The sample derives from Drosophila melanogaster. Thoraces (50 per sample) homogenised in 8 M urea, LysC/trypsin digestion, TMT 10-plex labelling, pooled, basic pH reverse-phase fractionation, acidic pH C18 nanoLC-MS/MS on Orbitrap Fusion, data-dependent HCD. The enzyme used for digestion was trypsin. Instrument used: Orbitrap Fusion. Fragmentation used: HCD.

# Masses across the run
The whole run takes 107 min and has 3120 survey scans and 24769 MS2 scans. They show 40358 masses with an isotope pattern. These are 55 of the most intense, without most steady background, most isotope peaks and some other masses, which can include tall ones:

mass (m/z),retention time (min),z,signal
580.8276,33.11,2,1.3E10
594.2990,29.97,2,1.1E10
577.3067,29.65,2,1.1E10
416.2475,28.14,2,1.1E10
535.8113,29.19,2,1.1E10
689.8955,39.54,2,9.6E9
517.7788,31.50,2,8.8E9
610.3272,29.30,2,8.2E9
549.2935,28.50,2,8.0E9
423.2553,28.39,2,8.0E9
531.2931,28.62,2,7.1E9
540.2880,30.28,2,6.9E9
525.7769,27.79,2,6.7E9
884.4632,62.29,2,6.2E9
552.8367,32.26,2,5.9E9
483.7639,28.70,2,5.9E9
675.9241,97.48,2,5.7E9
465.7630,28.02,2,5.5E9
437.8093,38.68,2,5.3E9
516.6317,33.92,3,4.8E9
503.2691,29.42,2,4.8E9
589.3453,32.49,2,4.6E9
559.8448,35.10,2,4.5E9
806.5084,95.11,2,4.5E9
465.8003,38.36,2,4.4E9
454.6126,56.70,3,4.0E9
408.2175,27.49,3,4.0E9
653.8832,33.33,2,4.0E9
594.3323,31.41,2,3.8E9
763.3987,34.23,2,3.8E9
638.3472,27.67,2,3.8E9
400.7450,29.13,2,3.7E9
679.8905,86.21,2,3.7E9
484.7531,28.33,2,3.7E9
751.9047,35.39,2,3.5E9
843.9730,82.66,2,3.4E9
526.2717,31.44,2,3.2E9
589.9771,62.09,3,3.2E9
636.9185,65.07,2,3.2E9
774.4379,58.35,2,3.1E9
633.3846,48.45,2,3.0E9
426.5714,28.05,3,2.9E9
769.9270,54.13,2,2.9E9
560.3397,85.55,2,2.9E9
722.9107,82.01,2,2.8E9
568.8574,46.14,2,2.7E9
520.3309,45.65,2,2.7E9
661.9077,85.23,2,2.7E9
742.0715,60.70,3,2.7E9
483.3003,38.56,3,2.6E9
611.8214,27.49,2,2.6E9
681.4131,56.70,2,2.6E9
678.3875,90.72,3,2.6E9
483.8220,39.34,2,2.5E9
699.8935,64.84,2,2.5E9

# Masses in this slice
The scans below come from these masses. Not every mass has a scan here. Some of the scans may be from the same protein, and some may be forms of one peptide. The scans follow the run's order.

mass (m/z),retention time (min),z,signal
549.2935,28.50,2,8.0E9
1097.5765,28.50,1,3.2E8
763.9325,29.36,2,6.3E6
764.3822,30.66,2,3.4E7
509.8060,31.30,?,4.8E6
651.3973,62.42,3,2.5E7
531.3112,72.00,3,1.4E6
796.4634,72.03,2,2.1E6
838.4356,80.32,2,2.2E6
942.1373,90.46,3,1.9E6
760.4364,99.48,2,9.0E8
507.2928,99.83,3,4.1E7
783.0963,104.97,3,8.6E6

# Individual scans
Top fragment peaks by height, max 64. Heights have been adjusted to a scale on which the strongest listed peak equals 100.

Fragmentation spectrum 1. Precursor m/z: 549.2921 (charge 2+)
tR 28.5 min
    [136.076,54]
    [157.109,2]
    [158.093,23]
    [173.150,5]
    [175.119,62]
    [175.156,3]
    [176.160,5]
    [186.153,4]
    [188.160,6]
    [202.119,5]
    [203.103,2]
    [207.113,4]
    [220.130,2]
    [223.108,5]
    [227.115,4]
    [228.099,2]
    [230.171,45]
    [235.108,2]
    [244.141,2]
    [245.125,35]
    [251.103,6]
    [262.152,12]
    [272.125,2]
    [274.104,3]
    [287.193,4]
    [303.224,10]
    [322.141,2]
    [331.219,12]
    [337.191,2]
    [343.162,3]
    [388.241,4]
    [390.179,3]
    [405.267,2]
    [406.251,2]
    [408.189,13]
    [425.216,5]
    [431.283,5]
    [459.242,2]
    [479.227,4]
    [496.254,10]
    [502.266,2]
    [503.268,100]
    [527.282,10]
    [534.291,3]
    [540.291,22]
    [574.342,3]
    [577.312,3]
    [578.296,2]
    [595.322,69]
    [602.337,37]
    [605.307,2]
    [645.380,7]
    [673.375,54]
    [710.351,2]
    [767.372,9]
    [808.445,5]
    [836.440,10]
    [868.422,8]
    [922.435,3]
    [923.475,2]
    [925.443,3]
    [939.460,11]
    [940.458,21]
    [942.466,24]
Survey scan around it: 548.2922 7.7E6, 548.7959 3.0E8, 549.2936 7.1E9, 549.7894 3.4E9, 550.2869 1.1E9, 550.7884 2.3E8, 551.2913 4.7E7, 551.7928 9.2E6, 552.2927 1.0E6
Peptide matches:
#1 (tmt)-TGDVAYSR [0.99]
From: Glycerol-3-phosphate dehydrogenase (Gpo1, Q7K569)
Fragment ions:
m/z 136.076: Y immonium
m/z 157.109: y1-H2O
m/z 158.093: y1-NH3
m/z 175.119: y1
m/z 207.113: int(AY-CO)
m/z 223.108: int(YS-CO)
m/z 230.171: whole tag
m/z 235.108: int(AY)
m/z 244.141: y2-H2O
m/z 245.125: y2-NH3
m/z 251.103: int(YS)
m/z 262.152: y2
m/z 272.125: int(GDV)
m/z 303.224: a1
m/z 322.141: int(AYS)
m/z 331.219: b1
m/z 343.162: int(GDVA)
m/z 388.241: b2
m/z 408.189: y3-NH3
m/z 425.216: y3
m/z 479.227: y4-NH3
m/z 496.254: y4
m/z 503.268: b3
m/z 540.291: prec-H2O++
m/z 574.342: a4
m/z 577.312: y5-H2O
m/z 578.296: y5-NH3
m/z 595.322: y5
m/z 602.337: b4
m/z 645.380: a5
m/z 673.375: b5
m/z 710.351: y6
m/z 767.372: y7
m/z 808.445: a6
m/z 836.440: b6
m/z 923.475: b7

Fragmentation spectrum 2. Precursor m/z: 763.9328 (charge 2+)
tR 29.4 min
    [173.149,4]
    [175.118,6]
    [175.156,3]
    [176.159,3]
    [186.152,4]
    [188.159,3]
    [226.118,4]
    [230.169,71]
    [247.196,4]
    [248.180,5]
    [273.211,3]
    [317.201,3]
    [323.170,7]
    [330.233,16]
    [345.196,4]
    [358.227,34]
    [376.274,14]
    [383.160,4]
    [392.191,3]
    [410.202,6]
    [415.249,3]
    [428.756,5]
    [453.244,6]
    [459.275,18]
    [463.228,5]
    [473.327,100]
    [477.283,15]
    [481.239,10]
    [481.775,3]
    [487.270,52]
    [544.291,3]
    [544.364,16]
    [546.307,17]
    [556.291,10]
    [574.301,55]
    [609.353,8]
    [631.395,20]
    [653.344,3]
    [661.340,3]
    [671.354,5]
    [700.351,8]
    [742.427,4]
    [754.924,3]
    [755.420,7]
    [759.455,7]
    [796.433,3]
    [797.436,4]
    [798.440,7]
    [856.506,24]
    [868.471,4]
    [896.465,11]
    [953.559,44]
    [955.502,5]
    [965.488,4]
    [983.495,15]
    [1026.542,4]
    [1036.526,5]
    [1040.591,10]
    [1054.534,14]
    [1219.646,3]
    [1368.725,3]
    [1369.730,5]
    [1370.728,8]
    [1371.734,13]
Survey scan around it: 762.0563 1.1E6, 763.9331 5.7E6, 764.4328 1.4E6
Peptide matches:
#1 (tmt)-QESPPQSAPK(tmt) [0.99]
From: Transcription factor BTF3 (uncNacbeta, Q9VPR2)
Fragment ions:
m/z 226.118: int(PQ)
m/z 230.169: whole tag
m/z 323.170: int(PPQ)
m/z 330.233: a1
m/z 358.227: b1
m/z 376.274: y1
m/z 410.202: int(SPPQ)
m/z 428.756: y6++
m/z 459.275: a2
m/z 473.327: y2
m/z 477.283: y7++
m/z 481.239: int(PPQSA)
m/z 487.270: b2
m/z 544.364: y3
m/z 546.307: a3
m/z 556.291: b3-H2O
m/z 574.301: b3
m/z 631.395: y4
m/z 653.344: b4-H2O
m/z 671.354: b4
m/z 742.427: y5-NH3
m/z 754.924: prec-H2O++
m/z 755.420: prec-NH3++
m/z 759.455: y5
m/z 856.506: y6
m/z 868.471: a6
m/z 896.465: b6
m/z 953.559: y7
m/z 955.502: a7
m/z 965.488: b7-H2O
m/z 983.495: b7
m/z 1026.542: a8
m/z 1036.526: b8-H2O
m/z 1040.591: y8
m/z 1054.534: b8

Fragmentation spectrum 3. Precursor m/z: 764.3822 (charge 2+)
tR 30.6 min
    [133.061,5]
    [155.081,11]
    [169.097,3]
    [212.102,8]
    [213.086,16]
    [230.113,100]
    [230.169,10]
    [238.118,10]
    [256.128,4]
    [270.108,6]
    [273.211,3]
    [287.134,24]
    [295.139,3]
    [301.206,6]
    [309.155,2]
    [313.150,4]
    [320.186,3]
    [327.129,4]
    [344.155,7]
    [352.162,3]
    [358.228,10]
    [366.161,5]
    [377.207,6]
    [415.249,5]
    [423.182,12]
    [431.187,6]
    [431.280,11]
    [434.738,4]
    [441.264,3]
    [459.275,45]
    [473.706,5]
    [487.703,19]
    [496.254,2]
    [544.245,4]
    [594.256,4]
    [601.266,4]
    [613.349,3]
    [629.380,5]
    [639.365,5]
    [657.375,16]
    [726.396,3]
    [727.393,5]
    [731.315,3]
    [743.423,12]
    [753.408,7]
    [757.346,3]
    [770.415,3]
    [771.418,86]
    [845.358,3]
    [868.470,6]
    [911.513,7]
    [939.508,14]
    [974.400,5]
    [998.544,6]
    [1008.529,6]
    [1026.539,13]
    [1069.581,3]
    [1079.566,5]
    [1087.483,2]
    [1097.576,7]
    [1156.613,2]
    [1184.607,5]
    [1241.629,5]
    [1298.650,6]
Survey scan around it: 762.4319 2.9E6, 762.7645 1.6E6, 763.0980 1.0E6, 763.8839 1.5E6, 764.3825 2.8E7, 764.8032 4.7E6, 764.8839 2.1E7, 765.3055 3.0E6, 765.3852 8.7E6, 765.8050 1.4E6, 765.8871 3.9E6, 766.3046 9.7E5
Peptide matches:
#1 (tmt)-AGTPTNPASASGGPN [0.99]
From: Transcription factor BTF3 (uncNacbeta, Q9VPR2)
Fragment ions:
m/z 133.061: y1
m/z 155.081: int(GP)
m/z 169.097: int(PA)
m/z 212.102: y2-H2O
m/z 213.086: y2-NH3
m/z 230.113: y2
m/z 230.169: whole tag
m/z 238.118: int(GTP-H2O)
m/z 256.128: int(GTP)
m/z 270.108: y3-NH3
m/z 273.211: a1
m/z 287.134: y3
m/z 295.139: int(PTN-H2O)
m/z 301.206: b1
m/z 313.150: int(PTN)
m/z 327.129: y4-NH3
m/z 344.155: y4
m/z 358.228: b2
m/z 431.187: y5
m/z 431.280: a3
m/z 441.264: b3-H2O
m/z 459.275: b3
m/z 629.380: a5
m/z 639.365: b5-H2O
m/z 657.375: b5
m/z 743.423: a6
m/z 753.408: b6-H2O
m/z 757.346: y9
m/z 771.418: b6
m/z 868.470: b7
m/z 911.513: a8
m/z 939.508: b8
m/z 998.544: a9
m/z 1008.529: b9-H2O
m/z 1026.539: b9
m/z 1069.581: a10
m/z 1079.566: b10-H2O
m/z 1097.576: b10
m/z 1156.613: a11
m/z 1184.607: b11
m/z 1241.629: b12
m/z 1298.650: b13

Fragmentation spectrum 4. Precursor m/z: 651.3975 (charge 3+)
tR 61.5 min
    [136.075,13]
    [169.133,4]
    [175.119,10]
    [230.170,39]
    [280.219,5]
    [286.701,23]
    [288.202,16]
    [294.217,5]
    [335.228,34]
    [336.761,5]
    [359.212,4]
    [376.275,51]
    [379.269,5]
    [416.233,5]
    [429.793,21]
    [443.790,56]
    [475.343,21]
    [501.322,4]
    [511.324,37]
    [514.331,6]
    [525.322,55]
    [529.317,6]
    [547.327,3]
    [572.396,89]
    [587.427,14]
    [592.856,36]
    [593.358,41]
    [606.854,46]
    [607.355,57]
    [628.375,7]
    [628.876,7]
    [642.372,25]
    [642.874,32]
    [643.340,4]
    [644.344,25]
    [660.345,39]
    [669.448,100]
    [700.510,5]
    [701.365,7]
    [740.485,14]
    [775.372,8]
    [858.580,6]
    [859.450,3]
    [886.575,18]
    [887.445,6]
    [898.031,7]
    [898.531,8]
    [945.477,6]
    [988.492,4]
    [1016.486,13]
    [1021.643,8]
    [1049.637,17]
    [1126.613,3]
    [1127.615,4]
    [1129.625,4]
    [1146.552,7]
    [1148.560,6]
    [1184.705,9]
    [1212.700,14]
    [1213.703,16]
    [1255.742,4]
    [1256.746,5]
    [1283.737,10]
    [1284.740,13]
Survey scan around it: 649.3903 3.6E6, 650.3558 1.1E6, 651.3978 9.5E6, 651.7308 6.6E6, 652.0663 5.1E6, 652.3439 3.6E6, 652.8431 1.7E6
Peptide matches:
#1 (tmt)-K(tmt)IGEYYAPPVK(tmt) [0.99]
From: Nervana 3, isoform E (nrv3, M9PDX8)
Fragment ions:
m/z 136.075: Y immonium
m/z 230.170: whole tag
m/z 286.701: y3++
m/z 294.217: b1++
m/z 335.228: y4++
m/z 376.275: y1
m/z 379.269: b3++
m/z 443.790: b4++
m/z 475.343: y2
m/z 525.322: b5++
m/z 572.396: y3
m/z 587.427: b1
m/z 606.854: b6++
m/z 607.355: b6++ M+1
m/z 642.372: b7++
m/z 642.874: b7++ M+1
m/z 669.448: y4
m/z 700.510: b2
m/z 740.485: y5
m/z 858.580: a4
m/z 886.575: b4
m/z 1021.643: a5
m/z 1049.637: b5
m/z 1184.705: a6
m/z 1212.700: b6
m/z 1213.703: b6 M+1
m/z 1255.742: a7
m/z 1256.746: a7 M+1
m/z 1283.737: b7
m/z 1284.740: b7 M+1

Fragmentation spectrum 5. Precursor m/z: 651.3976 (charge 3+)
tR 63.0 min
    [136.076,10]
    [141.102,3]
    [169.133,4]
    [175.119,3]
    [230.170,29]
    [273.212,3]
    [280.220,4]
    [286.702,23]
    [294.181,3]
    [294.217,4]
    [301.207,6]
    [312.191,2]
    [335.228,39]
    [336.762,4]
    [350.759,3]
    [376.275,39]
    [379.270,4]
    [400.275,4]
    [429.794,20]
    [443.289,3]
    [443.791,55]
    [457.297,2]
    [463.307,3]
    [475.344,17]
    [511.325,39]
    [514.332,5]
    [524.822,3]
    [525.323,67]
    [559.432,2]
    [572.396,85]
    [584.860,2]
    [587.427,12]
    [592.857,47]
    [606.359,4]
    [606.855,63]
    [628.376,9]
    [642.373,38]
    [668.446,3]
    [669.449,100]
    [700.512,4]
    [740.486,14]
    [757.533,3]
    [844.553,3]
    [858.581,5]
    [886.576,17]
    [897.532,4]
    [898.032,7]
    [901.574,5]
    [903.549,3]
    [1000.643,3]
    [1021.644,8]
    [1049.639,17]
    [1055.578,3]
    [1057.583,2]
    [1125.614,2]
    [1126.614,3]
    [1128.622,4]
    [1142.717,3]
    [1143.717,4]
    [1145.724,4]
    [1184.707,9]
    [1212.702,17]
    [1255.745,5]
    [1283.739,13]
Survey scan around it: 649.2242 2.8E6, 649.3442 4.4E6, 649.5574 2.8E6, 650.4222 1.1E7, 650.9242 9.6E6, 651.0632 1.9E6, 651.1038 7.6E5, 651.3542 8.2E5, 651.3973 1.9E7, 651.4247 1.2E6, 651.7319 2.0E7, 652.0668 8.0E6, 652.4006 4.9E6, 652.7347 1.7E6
Same precursor as scan 4. Recurring here: that scan's b7++, y1, y2, y3, y3++, y4, y4++ and y5.
Peptide matches:
#1 (tmt)-K(tmt)IGEYYAPPVK(tmt) [0.99]
From: Nervana 3, isoform E (nrv3, M9PDX8)
Fragment ions:
m/z 136.076: Y immonium
m/z 230.170: whole tag
m/z 286.702: y3++
m/z 294.181: int(PPV)
m/z 294.217: b1++
m/z 335.228: y4++
m/z 350.759: b2++
m/z 376.275: y1
m/z 379.270: b3++
m/z 443.791: b4++
m/z 475.344: y2
m/z 525.323: b5++
m/z 559.432: a1
m/z 572.396: y3
m/z 587.427: b1
m/z 606.855: b6++
m/z 642.373: b7++
m/z 669.449: y4
m/z 700.512: b2
m/z 740.486: y5
m/z 757.533: b3
m/z 858.581: a4
m/z 886.576: b4
m/z 903.549: y6
m/z 1021.644: a5
m/z 1049.639: b5
m/z 1184.707: a6
m/z 1212.702: b6
m/z 1255.745: a7
m/z 1283.739: b7

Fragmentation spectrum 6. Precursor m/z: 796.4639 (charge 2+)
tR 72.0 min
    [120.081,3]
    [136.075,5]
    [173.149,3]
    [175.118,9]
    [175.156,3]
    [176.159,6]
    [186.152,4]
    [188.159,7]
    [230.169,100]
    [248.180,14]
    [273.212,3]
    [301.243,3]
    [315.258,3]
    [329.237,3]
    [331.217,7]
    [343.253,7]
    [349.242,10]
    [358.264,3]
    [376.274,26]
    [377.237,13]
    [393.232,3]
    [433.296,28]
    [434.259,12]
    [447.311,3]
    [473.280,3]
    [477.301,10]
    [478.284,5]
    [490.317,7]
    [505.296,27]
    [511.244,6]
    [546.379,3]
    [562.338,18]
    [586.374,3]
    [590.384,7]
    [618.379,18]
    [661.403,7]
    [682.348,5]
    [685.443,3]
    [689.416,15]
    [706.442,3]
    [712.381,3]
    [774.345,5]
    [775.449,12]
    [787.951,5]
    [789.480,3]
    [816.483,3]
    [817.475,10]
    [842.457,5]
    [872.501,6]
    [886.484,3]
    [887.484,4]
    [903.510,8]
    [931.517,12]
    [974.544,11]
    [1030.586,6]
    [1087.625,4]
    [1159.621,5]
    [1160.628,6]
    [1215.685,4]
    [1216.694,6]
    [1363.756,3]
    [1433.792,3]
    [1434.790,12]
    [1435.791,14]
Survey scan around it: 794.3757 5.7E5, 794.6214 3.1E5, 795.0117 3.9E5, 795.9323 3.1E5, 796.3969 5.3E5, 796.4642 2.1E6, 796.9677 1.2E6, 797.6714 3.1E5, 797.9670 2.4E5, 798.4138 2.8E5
Peptide matches:
#1 (tmt)-FGALAQNVEGK(tmt) [0.99]
From: Amidophosphoribosyltransferase (Prat2, Q967S0)
Fragment ions:
m/z 120.081: F immonium
m/z 230.169: whole tag
m/z 349.242: a1
m/z 358.264: y1-H2O
m/z 376.274: y1
m/z 377.237: b1
m/z 433.296: y2
m/z 434.259: b2
m/z 477.301: a3
m/z 505.296: b3
m/z 562.338: y3
m/z 590.384: a4
m/z 618.379: b4
m/z 661.403: y4
m/z 689.416: b5
m/z 775.449: y5
m/z 787.951: prec-NH3++
m/z 789.480: a6
m/z 817.475: b6
m/z 886.484: y6-NH3
m/z 887.484: y6-NH3 M+1
m/z 903.510: y6
m/z 931.517: b7
m/z 974.544: y7
m/z 1030.586: b8
m/z 1087.625: y8
m/z 1159.621: b9
m/z 1160.628: b9 M+1
m/z 1215.685: y10
m/z 1216.694: y10 M+1

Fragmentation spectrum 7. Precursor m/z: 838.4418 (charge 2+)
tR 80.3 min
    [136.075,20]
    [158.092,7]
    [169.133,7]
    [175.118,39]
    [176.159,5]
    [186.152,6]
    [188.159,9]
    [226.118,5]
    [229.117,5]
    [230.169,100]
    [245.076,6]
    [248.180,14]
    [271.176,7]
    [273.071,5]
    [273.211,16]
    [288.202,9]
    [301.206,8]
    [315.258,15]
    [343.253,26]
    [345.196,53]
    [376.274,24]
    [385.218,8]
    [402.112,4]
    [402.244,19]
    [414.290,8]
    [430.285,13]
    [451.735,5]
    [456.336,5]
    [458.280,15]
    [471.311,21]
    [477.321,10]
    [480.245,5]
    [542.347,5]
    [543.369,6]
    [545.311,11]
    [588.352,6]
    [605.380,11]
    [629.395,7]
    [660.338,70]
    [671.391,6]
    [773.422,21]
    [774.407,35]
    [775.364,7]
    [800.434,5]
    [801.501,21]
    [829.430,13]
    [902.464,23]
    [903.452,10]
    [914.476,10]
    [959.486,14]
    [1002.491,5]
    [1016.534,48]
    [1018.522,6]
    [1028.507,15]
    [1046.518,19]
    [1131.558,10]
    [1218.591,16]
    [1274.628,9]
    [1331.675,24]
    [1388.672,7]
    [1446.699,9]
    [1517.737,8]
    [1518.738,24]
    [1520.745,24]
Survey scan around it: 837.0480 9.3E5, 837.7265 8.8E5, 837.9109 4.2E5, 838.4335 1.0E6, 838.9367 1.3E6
Peptide matches:
#1 (tmt)-DLSDLEGSVENLR [0.90]
From: Coiled-coil domain-containing protein CG32809 (CG32809, Q7KW14)
Fragment ions:
m/z 158.092: y1-NH3
m/z 175.118: y1
m/z 229.117: int(DL)
m/z 230.169: whole tag
m/z 271.176: y2-NH3
m/z 288.202: y2
m/z 345.196: b1
m/z 385.218: y3-NH3
m/z 402.244: y3
m/z 430.285: a2
m/z 458.280: b2
m/z 545.311: b3
m/z 660.338: b4
m/z 773.422: b5
m/z 774.407: y7
m/z 829.430: prec-H2O++
m/z 902.464: b6
m/z 903.452: y8
m/z 959.486: b7
m/z 1016.534: y9
m/z 1018.522: a8
m/z 1028.507: b8-H2O
m/z 1046.518: b8
m/z 1131.558: y10
m/z 1218.591: y11
m/z 1274.628: b10
m/z 1331.675: y12
m/z 1388.672: b11

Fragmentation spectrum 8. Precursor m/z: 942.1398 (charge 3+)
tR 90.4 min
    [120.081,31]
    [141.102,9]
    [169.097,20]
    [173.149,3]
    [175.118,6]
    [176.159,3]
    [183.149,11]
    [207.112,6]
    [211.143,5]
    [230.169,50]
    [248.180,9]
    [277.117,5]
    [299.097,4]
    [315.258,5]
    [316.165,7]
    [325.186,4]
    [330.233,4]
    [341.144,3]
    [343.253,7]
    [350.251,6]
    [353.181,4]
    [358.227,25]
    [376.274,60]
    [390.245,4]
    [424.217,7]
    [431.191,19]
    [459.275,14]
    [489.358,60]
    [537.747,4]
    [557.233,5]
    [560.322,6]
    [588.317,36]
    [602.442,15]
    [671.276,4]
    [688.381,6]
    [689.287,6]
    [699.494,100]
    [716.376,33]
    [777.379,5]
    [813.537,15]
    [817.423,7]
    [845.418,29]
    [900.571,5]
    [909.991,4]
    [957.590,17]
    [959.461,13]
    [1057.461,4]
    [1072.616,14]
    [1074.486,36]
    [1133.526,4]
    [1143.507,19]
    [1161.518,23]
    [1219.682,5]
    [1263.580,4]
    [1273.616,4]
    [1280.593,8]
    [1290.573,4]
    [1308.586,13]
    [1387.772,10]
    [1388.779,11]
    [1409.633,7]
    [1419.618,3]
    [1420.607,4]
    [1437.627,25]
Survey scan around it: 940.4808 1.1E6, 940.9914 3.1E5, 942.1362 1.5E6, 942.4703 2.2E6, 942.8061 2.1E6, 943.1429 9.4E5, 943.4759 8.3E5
Peptide matches:
#1 (tmt)-QTEQENDSFEPAFDGSNPILK(tmt) [0.99]
From: Fiery mountain, isoform D (fmt, M9PEH8)
Fragment ions:
m/z 120.081: F immonium
m/z 141.102: int(PA-CO)
m/z 169.097: int(PA)
m/z 183.149: int(PI-CO)
m/z 211.143: int(PI)
m/z 230.169: whole tag
m/z 277.117: int(FE)
m/z 316.165: int(PAF)
m/z 325.186: int(NPI)
m/z 330.233: a1
m/z 350.251: y4++
m/z 358.227: b1
m/z 376.274: y1
m/z 431.191: int(PAFD)
m/z 459.275: b2
m/z 489.358: y2
m/z 560.322: a3
m/z 588.317: b3
m/z 602.442: y3
m/z 688.381: a4
m/z 699.494: y4
m/z 716.376: b4
m/z 813.537: y5
m/z 817.423: a5
m/z 845.418: b5
m/z 900.571: y6
m/z 957.590: y7
m/z 959.461: b6
m/z 1057.461: b7-NH3
m/z 1072.616: y8
m/z 1074.486: b7
m/z 1133.526: a8
m/z 1143.507: b8-H2O
m/z 1161.518: b8
m/z 1219.682: y9
m/z 1280.593: a9
m/z 1290.573: b9-H2O
m/z 1308.586: b9
m/z 1387.772: y11
m/z 1388.779: y11 M+1
m/z 1409.633: a10
m/z 1419.618: b10-H2O
m/z 1420.607: b10-NH3
m/z 1437.627: b10

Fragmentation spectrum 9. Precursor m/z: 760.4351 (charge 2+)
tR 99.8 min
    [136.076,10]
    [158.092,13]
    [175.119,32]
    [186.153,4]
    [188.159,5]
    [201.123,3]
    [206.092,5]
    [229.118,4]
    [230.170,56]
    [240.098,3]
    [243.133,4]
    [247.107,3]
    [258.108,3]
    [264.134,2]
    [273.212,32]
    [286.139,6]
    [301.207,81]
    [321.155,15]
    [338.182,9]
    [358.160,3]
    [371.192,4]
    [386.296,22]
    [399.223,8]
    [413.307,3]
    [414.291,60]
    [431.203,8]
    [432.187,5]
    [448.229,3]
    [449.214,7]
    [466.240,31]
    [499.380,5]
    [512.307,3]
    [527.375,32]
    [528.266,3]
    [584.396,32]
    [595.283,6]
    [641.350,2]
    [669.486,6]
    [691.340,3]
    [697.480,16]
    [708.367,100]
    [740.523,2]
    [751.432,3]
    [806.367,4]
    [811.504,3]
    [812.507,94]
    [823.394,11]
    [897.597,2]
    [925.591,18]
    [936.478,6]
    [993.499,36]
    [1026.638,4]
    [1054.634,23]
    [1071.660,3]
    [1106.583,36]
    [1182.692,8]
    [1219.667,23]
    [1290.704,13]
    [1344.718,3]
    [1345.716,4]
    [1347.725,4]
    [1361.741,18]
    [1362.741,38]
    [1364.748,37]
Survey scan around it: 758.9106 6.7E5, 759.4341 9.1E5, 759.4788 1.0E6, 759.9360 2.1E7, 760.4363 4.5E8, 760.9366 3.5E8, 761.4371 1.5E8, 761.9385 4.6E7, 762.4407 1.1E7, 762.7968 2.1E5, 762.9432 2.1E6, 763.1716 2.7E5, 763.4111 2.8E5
Peptide matches:
#1 (tmt)-AILGLDLEQYR [0.99]
From: Glycerol-3-phosphate dehydrogenase (Gpo1, Q7K569)
Fragment ions:
m/z 136.076: Y immonium
m/z 158.092: y1-NH3
m/z 175.119: y1
m/z 201.123: int(LD-CO)
m/z 229.118: int(LD)
m/z 230.170: whole tag
m/z 240.098: int(EQ-H2O)
m/z 243.133: int(LE)
m/z 258.108: int(EQ)
m/z 273.212: a1
m/z 286.139: int(GLD)
m/z 301.207: b1
m/z 321.155: y2-NH3
m/z 338.182: y2
m/z 358.160: int(DLE)
m/z 371.192: int(LEQ)
m/z 386.296: a2
m/z 399.223: int(LGLD)
m/z 414.291: b2
m/z 448.229: y3-H2O
m/z 449.214: y3-NH3
m/z 466.240: y3
m/z 499.380: a3
m/z 527.375: b3
m/z 584.396: b4
m/z 595.283: y4
m/z 669.486: a5
m/z 691.340: y5-NH3
m/z 697.480: b5
m/z 708.367: y5
m/z 751.432: prec-H2O++
m/z 806.367: y6-NH3
m/z 812.507: b6
m/z 823.394: y6
m/z 897.597: a7
m/z 925.591: b7
m/z 936.478: y7
m/z 993.499: y8
m/z 1026.638: a8
m/z 1054.634: b8
m/z 1106.583: y9
m/z 1182.692: b9
m/z 1219.667: y10

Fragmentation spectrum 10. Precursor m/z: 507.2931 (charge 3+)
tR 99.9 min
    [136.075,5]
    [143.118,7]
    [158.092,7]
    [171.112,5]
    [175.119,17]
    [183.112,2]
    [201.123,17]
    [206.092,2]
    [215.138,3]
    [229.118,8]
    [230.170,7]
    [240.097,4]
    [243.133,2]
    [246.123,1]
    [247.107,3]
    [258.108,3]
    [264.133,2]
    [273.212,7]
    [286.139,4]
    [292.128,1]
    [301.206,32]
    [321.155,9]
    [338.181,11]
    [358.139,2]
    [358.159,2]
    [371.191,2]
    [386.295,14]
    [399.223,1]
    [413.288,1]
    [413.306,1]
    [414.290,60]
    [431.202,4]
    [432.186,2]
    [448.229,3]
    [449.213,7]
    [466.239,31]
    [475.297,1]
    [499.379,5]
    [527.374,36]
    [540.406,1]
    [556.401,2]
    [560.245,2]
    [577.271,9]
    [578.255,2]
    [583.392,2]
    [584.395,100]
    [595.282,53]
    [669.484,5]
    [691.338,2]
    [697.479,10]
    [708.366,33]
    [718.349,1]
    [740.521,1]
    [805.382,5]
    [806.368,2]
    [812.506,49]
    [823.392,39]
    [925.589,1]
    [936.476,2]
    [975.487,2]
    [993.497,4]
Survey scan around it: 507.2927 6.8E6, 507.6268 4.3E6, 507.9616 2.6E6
The same neutral mass as scan 9, at another charge and at about the same time. The peaks in common include scan 9's y1, y2, y3, y4, y5, y6, y7 and y8.
Peptide matches:
#1 (tmt)-AILGLDLEQYR [0.99]
From: Glycerol-3-phosphate dehydrogenase (Gpo1, Q7K569)
Fragment ions:
m/z 136.075: Y immonium
m/z 143.118: int(LG-CO)
m/z 158.092: y1-NH3
m/z 171.112: int(LG)
m/z 175.119: y1
m/z 201.123: int(LD-CO)
m/z 215.138: int(LE-CO)
m/z 229.118: int(LD)
m/z 230.170: whole tag
m/z 240.097: int(EQ-H2O)
m/z 243.133: int(LE)
m/z 258.108: int(EQ)
m/z 264.133: int(QY-CO)
m/z 273.212: a1
m/z 286.139: int(GLD)
m/z 292.128: int(QY)
m/z 301.206: b1
m/z 321.155: y2-NH3
m/z 338.181: y2
m/z 358.159: int(DLE)
m/z 371.191: int(LEQ)
m/z 386.295: a2
m/z 399.223: int(LGLD)
m/z 414.290: b2
m/z 448.229: y3-H2O
m/z 449.213: y3-NH3
m/z 466.239: y3
m/z 499.379: a3
m/z 527.374: b3
m/z 556.401: a4
m/z 577.271: y4-H2O
m/z 578.255: y4-NH3
m/z 584.395: b4
m/z 595.282: y4
m/z 669.484: a5
m/z 691.338: y5-NH3
m/z 697.479: b5
m/z 708.366: y5
m/z 805.382: y6-H2O
m/z 806.368: y6-NH3
m/z 812.506: b6
m/z 823.392: y6
m/z 925.589: b7
m/z 936.476: y7
m/z 975.487: y8-H2O
m/z 993.497: y8

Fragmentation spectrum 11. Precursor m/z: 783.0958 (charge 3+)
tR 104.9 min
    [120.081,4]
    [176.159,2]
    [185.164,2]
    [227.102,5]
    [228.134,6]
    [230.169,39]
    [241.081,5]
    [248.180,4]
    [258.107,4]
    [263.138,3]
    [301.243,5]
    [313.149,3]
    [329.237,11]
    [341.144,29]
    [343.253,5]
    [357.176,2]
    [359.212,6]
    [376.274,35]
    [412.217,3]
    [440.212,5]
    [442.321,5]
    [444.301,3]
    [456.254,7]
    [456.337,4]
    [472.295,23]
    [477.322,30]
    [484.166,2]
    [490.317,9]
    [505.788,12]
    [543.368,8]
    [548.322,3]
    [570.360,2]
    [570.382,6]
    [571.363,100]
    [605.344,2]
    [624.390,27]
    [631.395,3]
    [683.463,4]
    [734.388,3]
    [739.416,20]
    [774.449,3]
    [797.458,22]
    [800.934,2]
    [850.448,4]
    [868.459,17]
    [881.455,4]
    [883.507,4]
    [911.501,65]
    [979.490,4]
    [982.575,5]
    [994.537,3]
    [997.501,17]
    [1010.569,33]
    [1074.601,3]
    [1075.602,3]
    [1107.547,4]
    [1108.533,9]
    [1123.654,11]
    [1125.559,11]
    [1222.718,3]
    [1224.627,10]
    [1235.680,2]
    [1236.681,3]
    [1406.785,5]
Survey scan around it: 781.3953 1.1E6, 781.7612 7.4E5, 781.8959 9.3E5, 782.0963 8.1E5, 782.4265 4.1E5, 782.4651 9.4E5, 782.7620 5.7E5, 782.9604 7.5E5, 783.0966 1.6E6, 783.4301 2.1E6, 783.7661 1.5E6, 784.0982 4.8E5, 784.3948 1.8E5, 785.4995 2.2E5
Peptide matches:
#1 (tmt)-ELVPENVIVQEEDFTK(tmt) [0.99]
From: Peroxisomal ATPase PEX6 (Pex6, A1Z8D1)
Fragment ions:
m/z 120.081: F immonium
m/z 227.102: int(PE)
m/z 228.134: int(VQ)
m/z 230.169: whole tag
m/z 258.107: int(QE)
m/z 341.144: int(PEN)
m/z 357.176: int(VQE)
m/z 359.212: b1
m/z 376.274: y1
m/z 440.212: int(VPEN)
m/z 444.301: a2
m/z 472.295: b2
m/z 477.322: y2
m/z 543.368: a3
m/z 571.363: b3
m/z 624.390: y3
m/z 739.416: y4
m/z 797.458: b5
m/z 850.448: y5-H2O
m/z 868.459: y5
m/z 883.507: a6
m/z 911.501: b6
m/z 979.490: y6-H2O
m/z 982.575: a7
m/z 997.501: y6
m/z 1010.569: b7
m/z 1107.547: y7-H2O
m/z 1108.533: y7-NH3
m/z 1123.654: b8
m/z 1125.559: y7
m/z 1222.718: b9
m/z 1224.627: y8
Another precursor seems to contribute: (tmt)-VLQLFEDNK(tmt)/2 at m/z 782.46, with b2 442.321, y2 490.317, b3 570.382, y3 605.344, b4 683.463, y4 734.388, y5 881.455, y6 994.537, b7 1074.601, y8 1235.680

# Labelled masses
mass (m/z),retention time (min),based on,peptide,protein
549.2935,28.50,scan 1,(tmt)-TGDVAYSR,Gpo1
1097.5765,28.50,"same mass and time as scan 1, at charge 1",(tmt)-TGDVAYSR,Gpo1
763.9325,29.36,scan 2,(tmt)-QESPPQSAPK(tmt),uncNacbeta
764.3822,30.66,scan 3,(tmt)-AGTPTNPASASGGPN,uncNacbeta
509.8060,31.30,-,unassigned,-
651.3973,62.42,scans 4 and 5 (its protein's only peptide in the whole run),(tmt)-K(tmt)IGEYYAPPVK(tmt),nrv3 (rests on one peptide)
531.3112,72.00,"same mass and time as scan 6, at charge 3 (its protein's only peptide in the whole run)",(tmt)-FGALAQNVEGK(tmt),Prat2 (rests on one peptide)
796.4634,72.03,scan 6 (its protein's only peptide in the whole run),(tmt)-FGALAQNVEGK(tmt),Prat2 (rests on one peptide)
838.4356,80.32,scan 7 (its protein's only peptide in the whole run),(tmt)-DLSDLEGSVENLR,CG32809 (rests on one peptide)
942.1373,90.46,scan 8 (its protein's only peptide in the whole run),(tmt)-QTEQENDSFEPAFDGSNPILK(tmt),fmt (rests on one peptide)
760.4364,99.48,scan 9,(tmt)-AILGLDLEQYR,Gpo1
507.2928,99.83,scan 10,(tmt)-AILGLDLEQYR,Gpo1
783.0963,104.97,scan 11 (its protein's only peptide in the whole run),(tmt)-ELVPENVIVQEEDFTK(tmt),Pex6 (rests on one peptide)

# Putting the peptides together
- Scans 1, 9 and 10: 2 peptides of Glycerol-3-phosphate dehydrogenase (Gpo1, Q7K569). These scans cover residues 119-129 and 688-695 of its 724 residues.
- Scans 2 and 3: 2 peptides of Transcription factor BTF3 (uncNacbeta, Q9VPR2). These scans cover residues 448-457 and 781-795 of its 795 residues.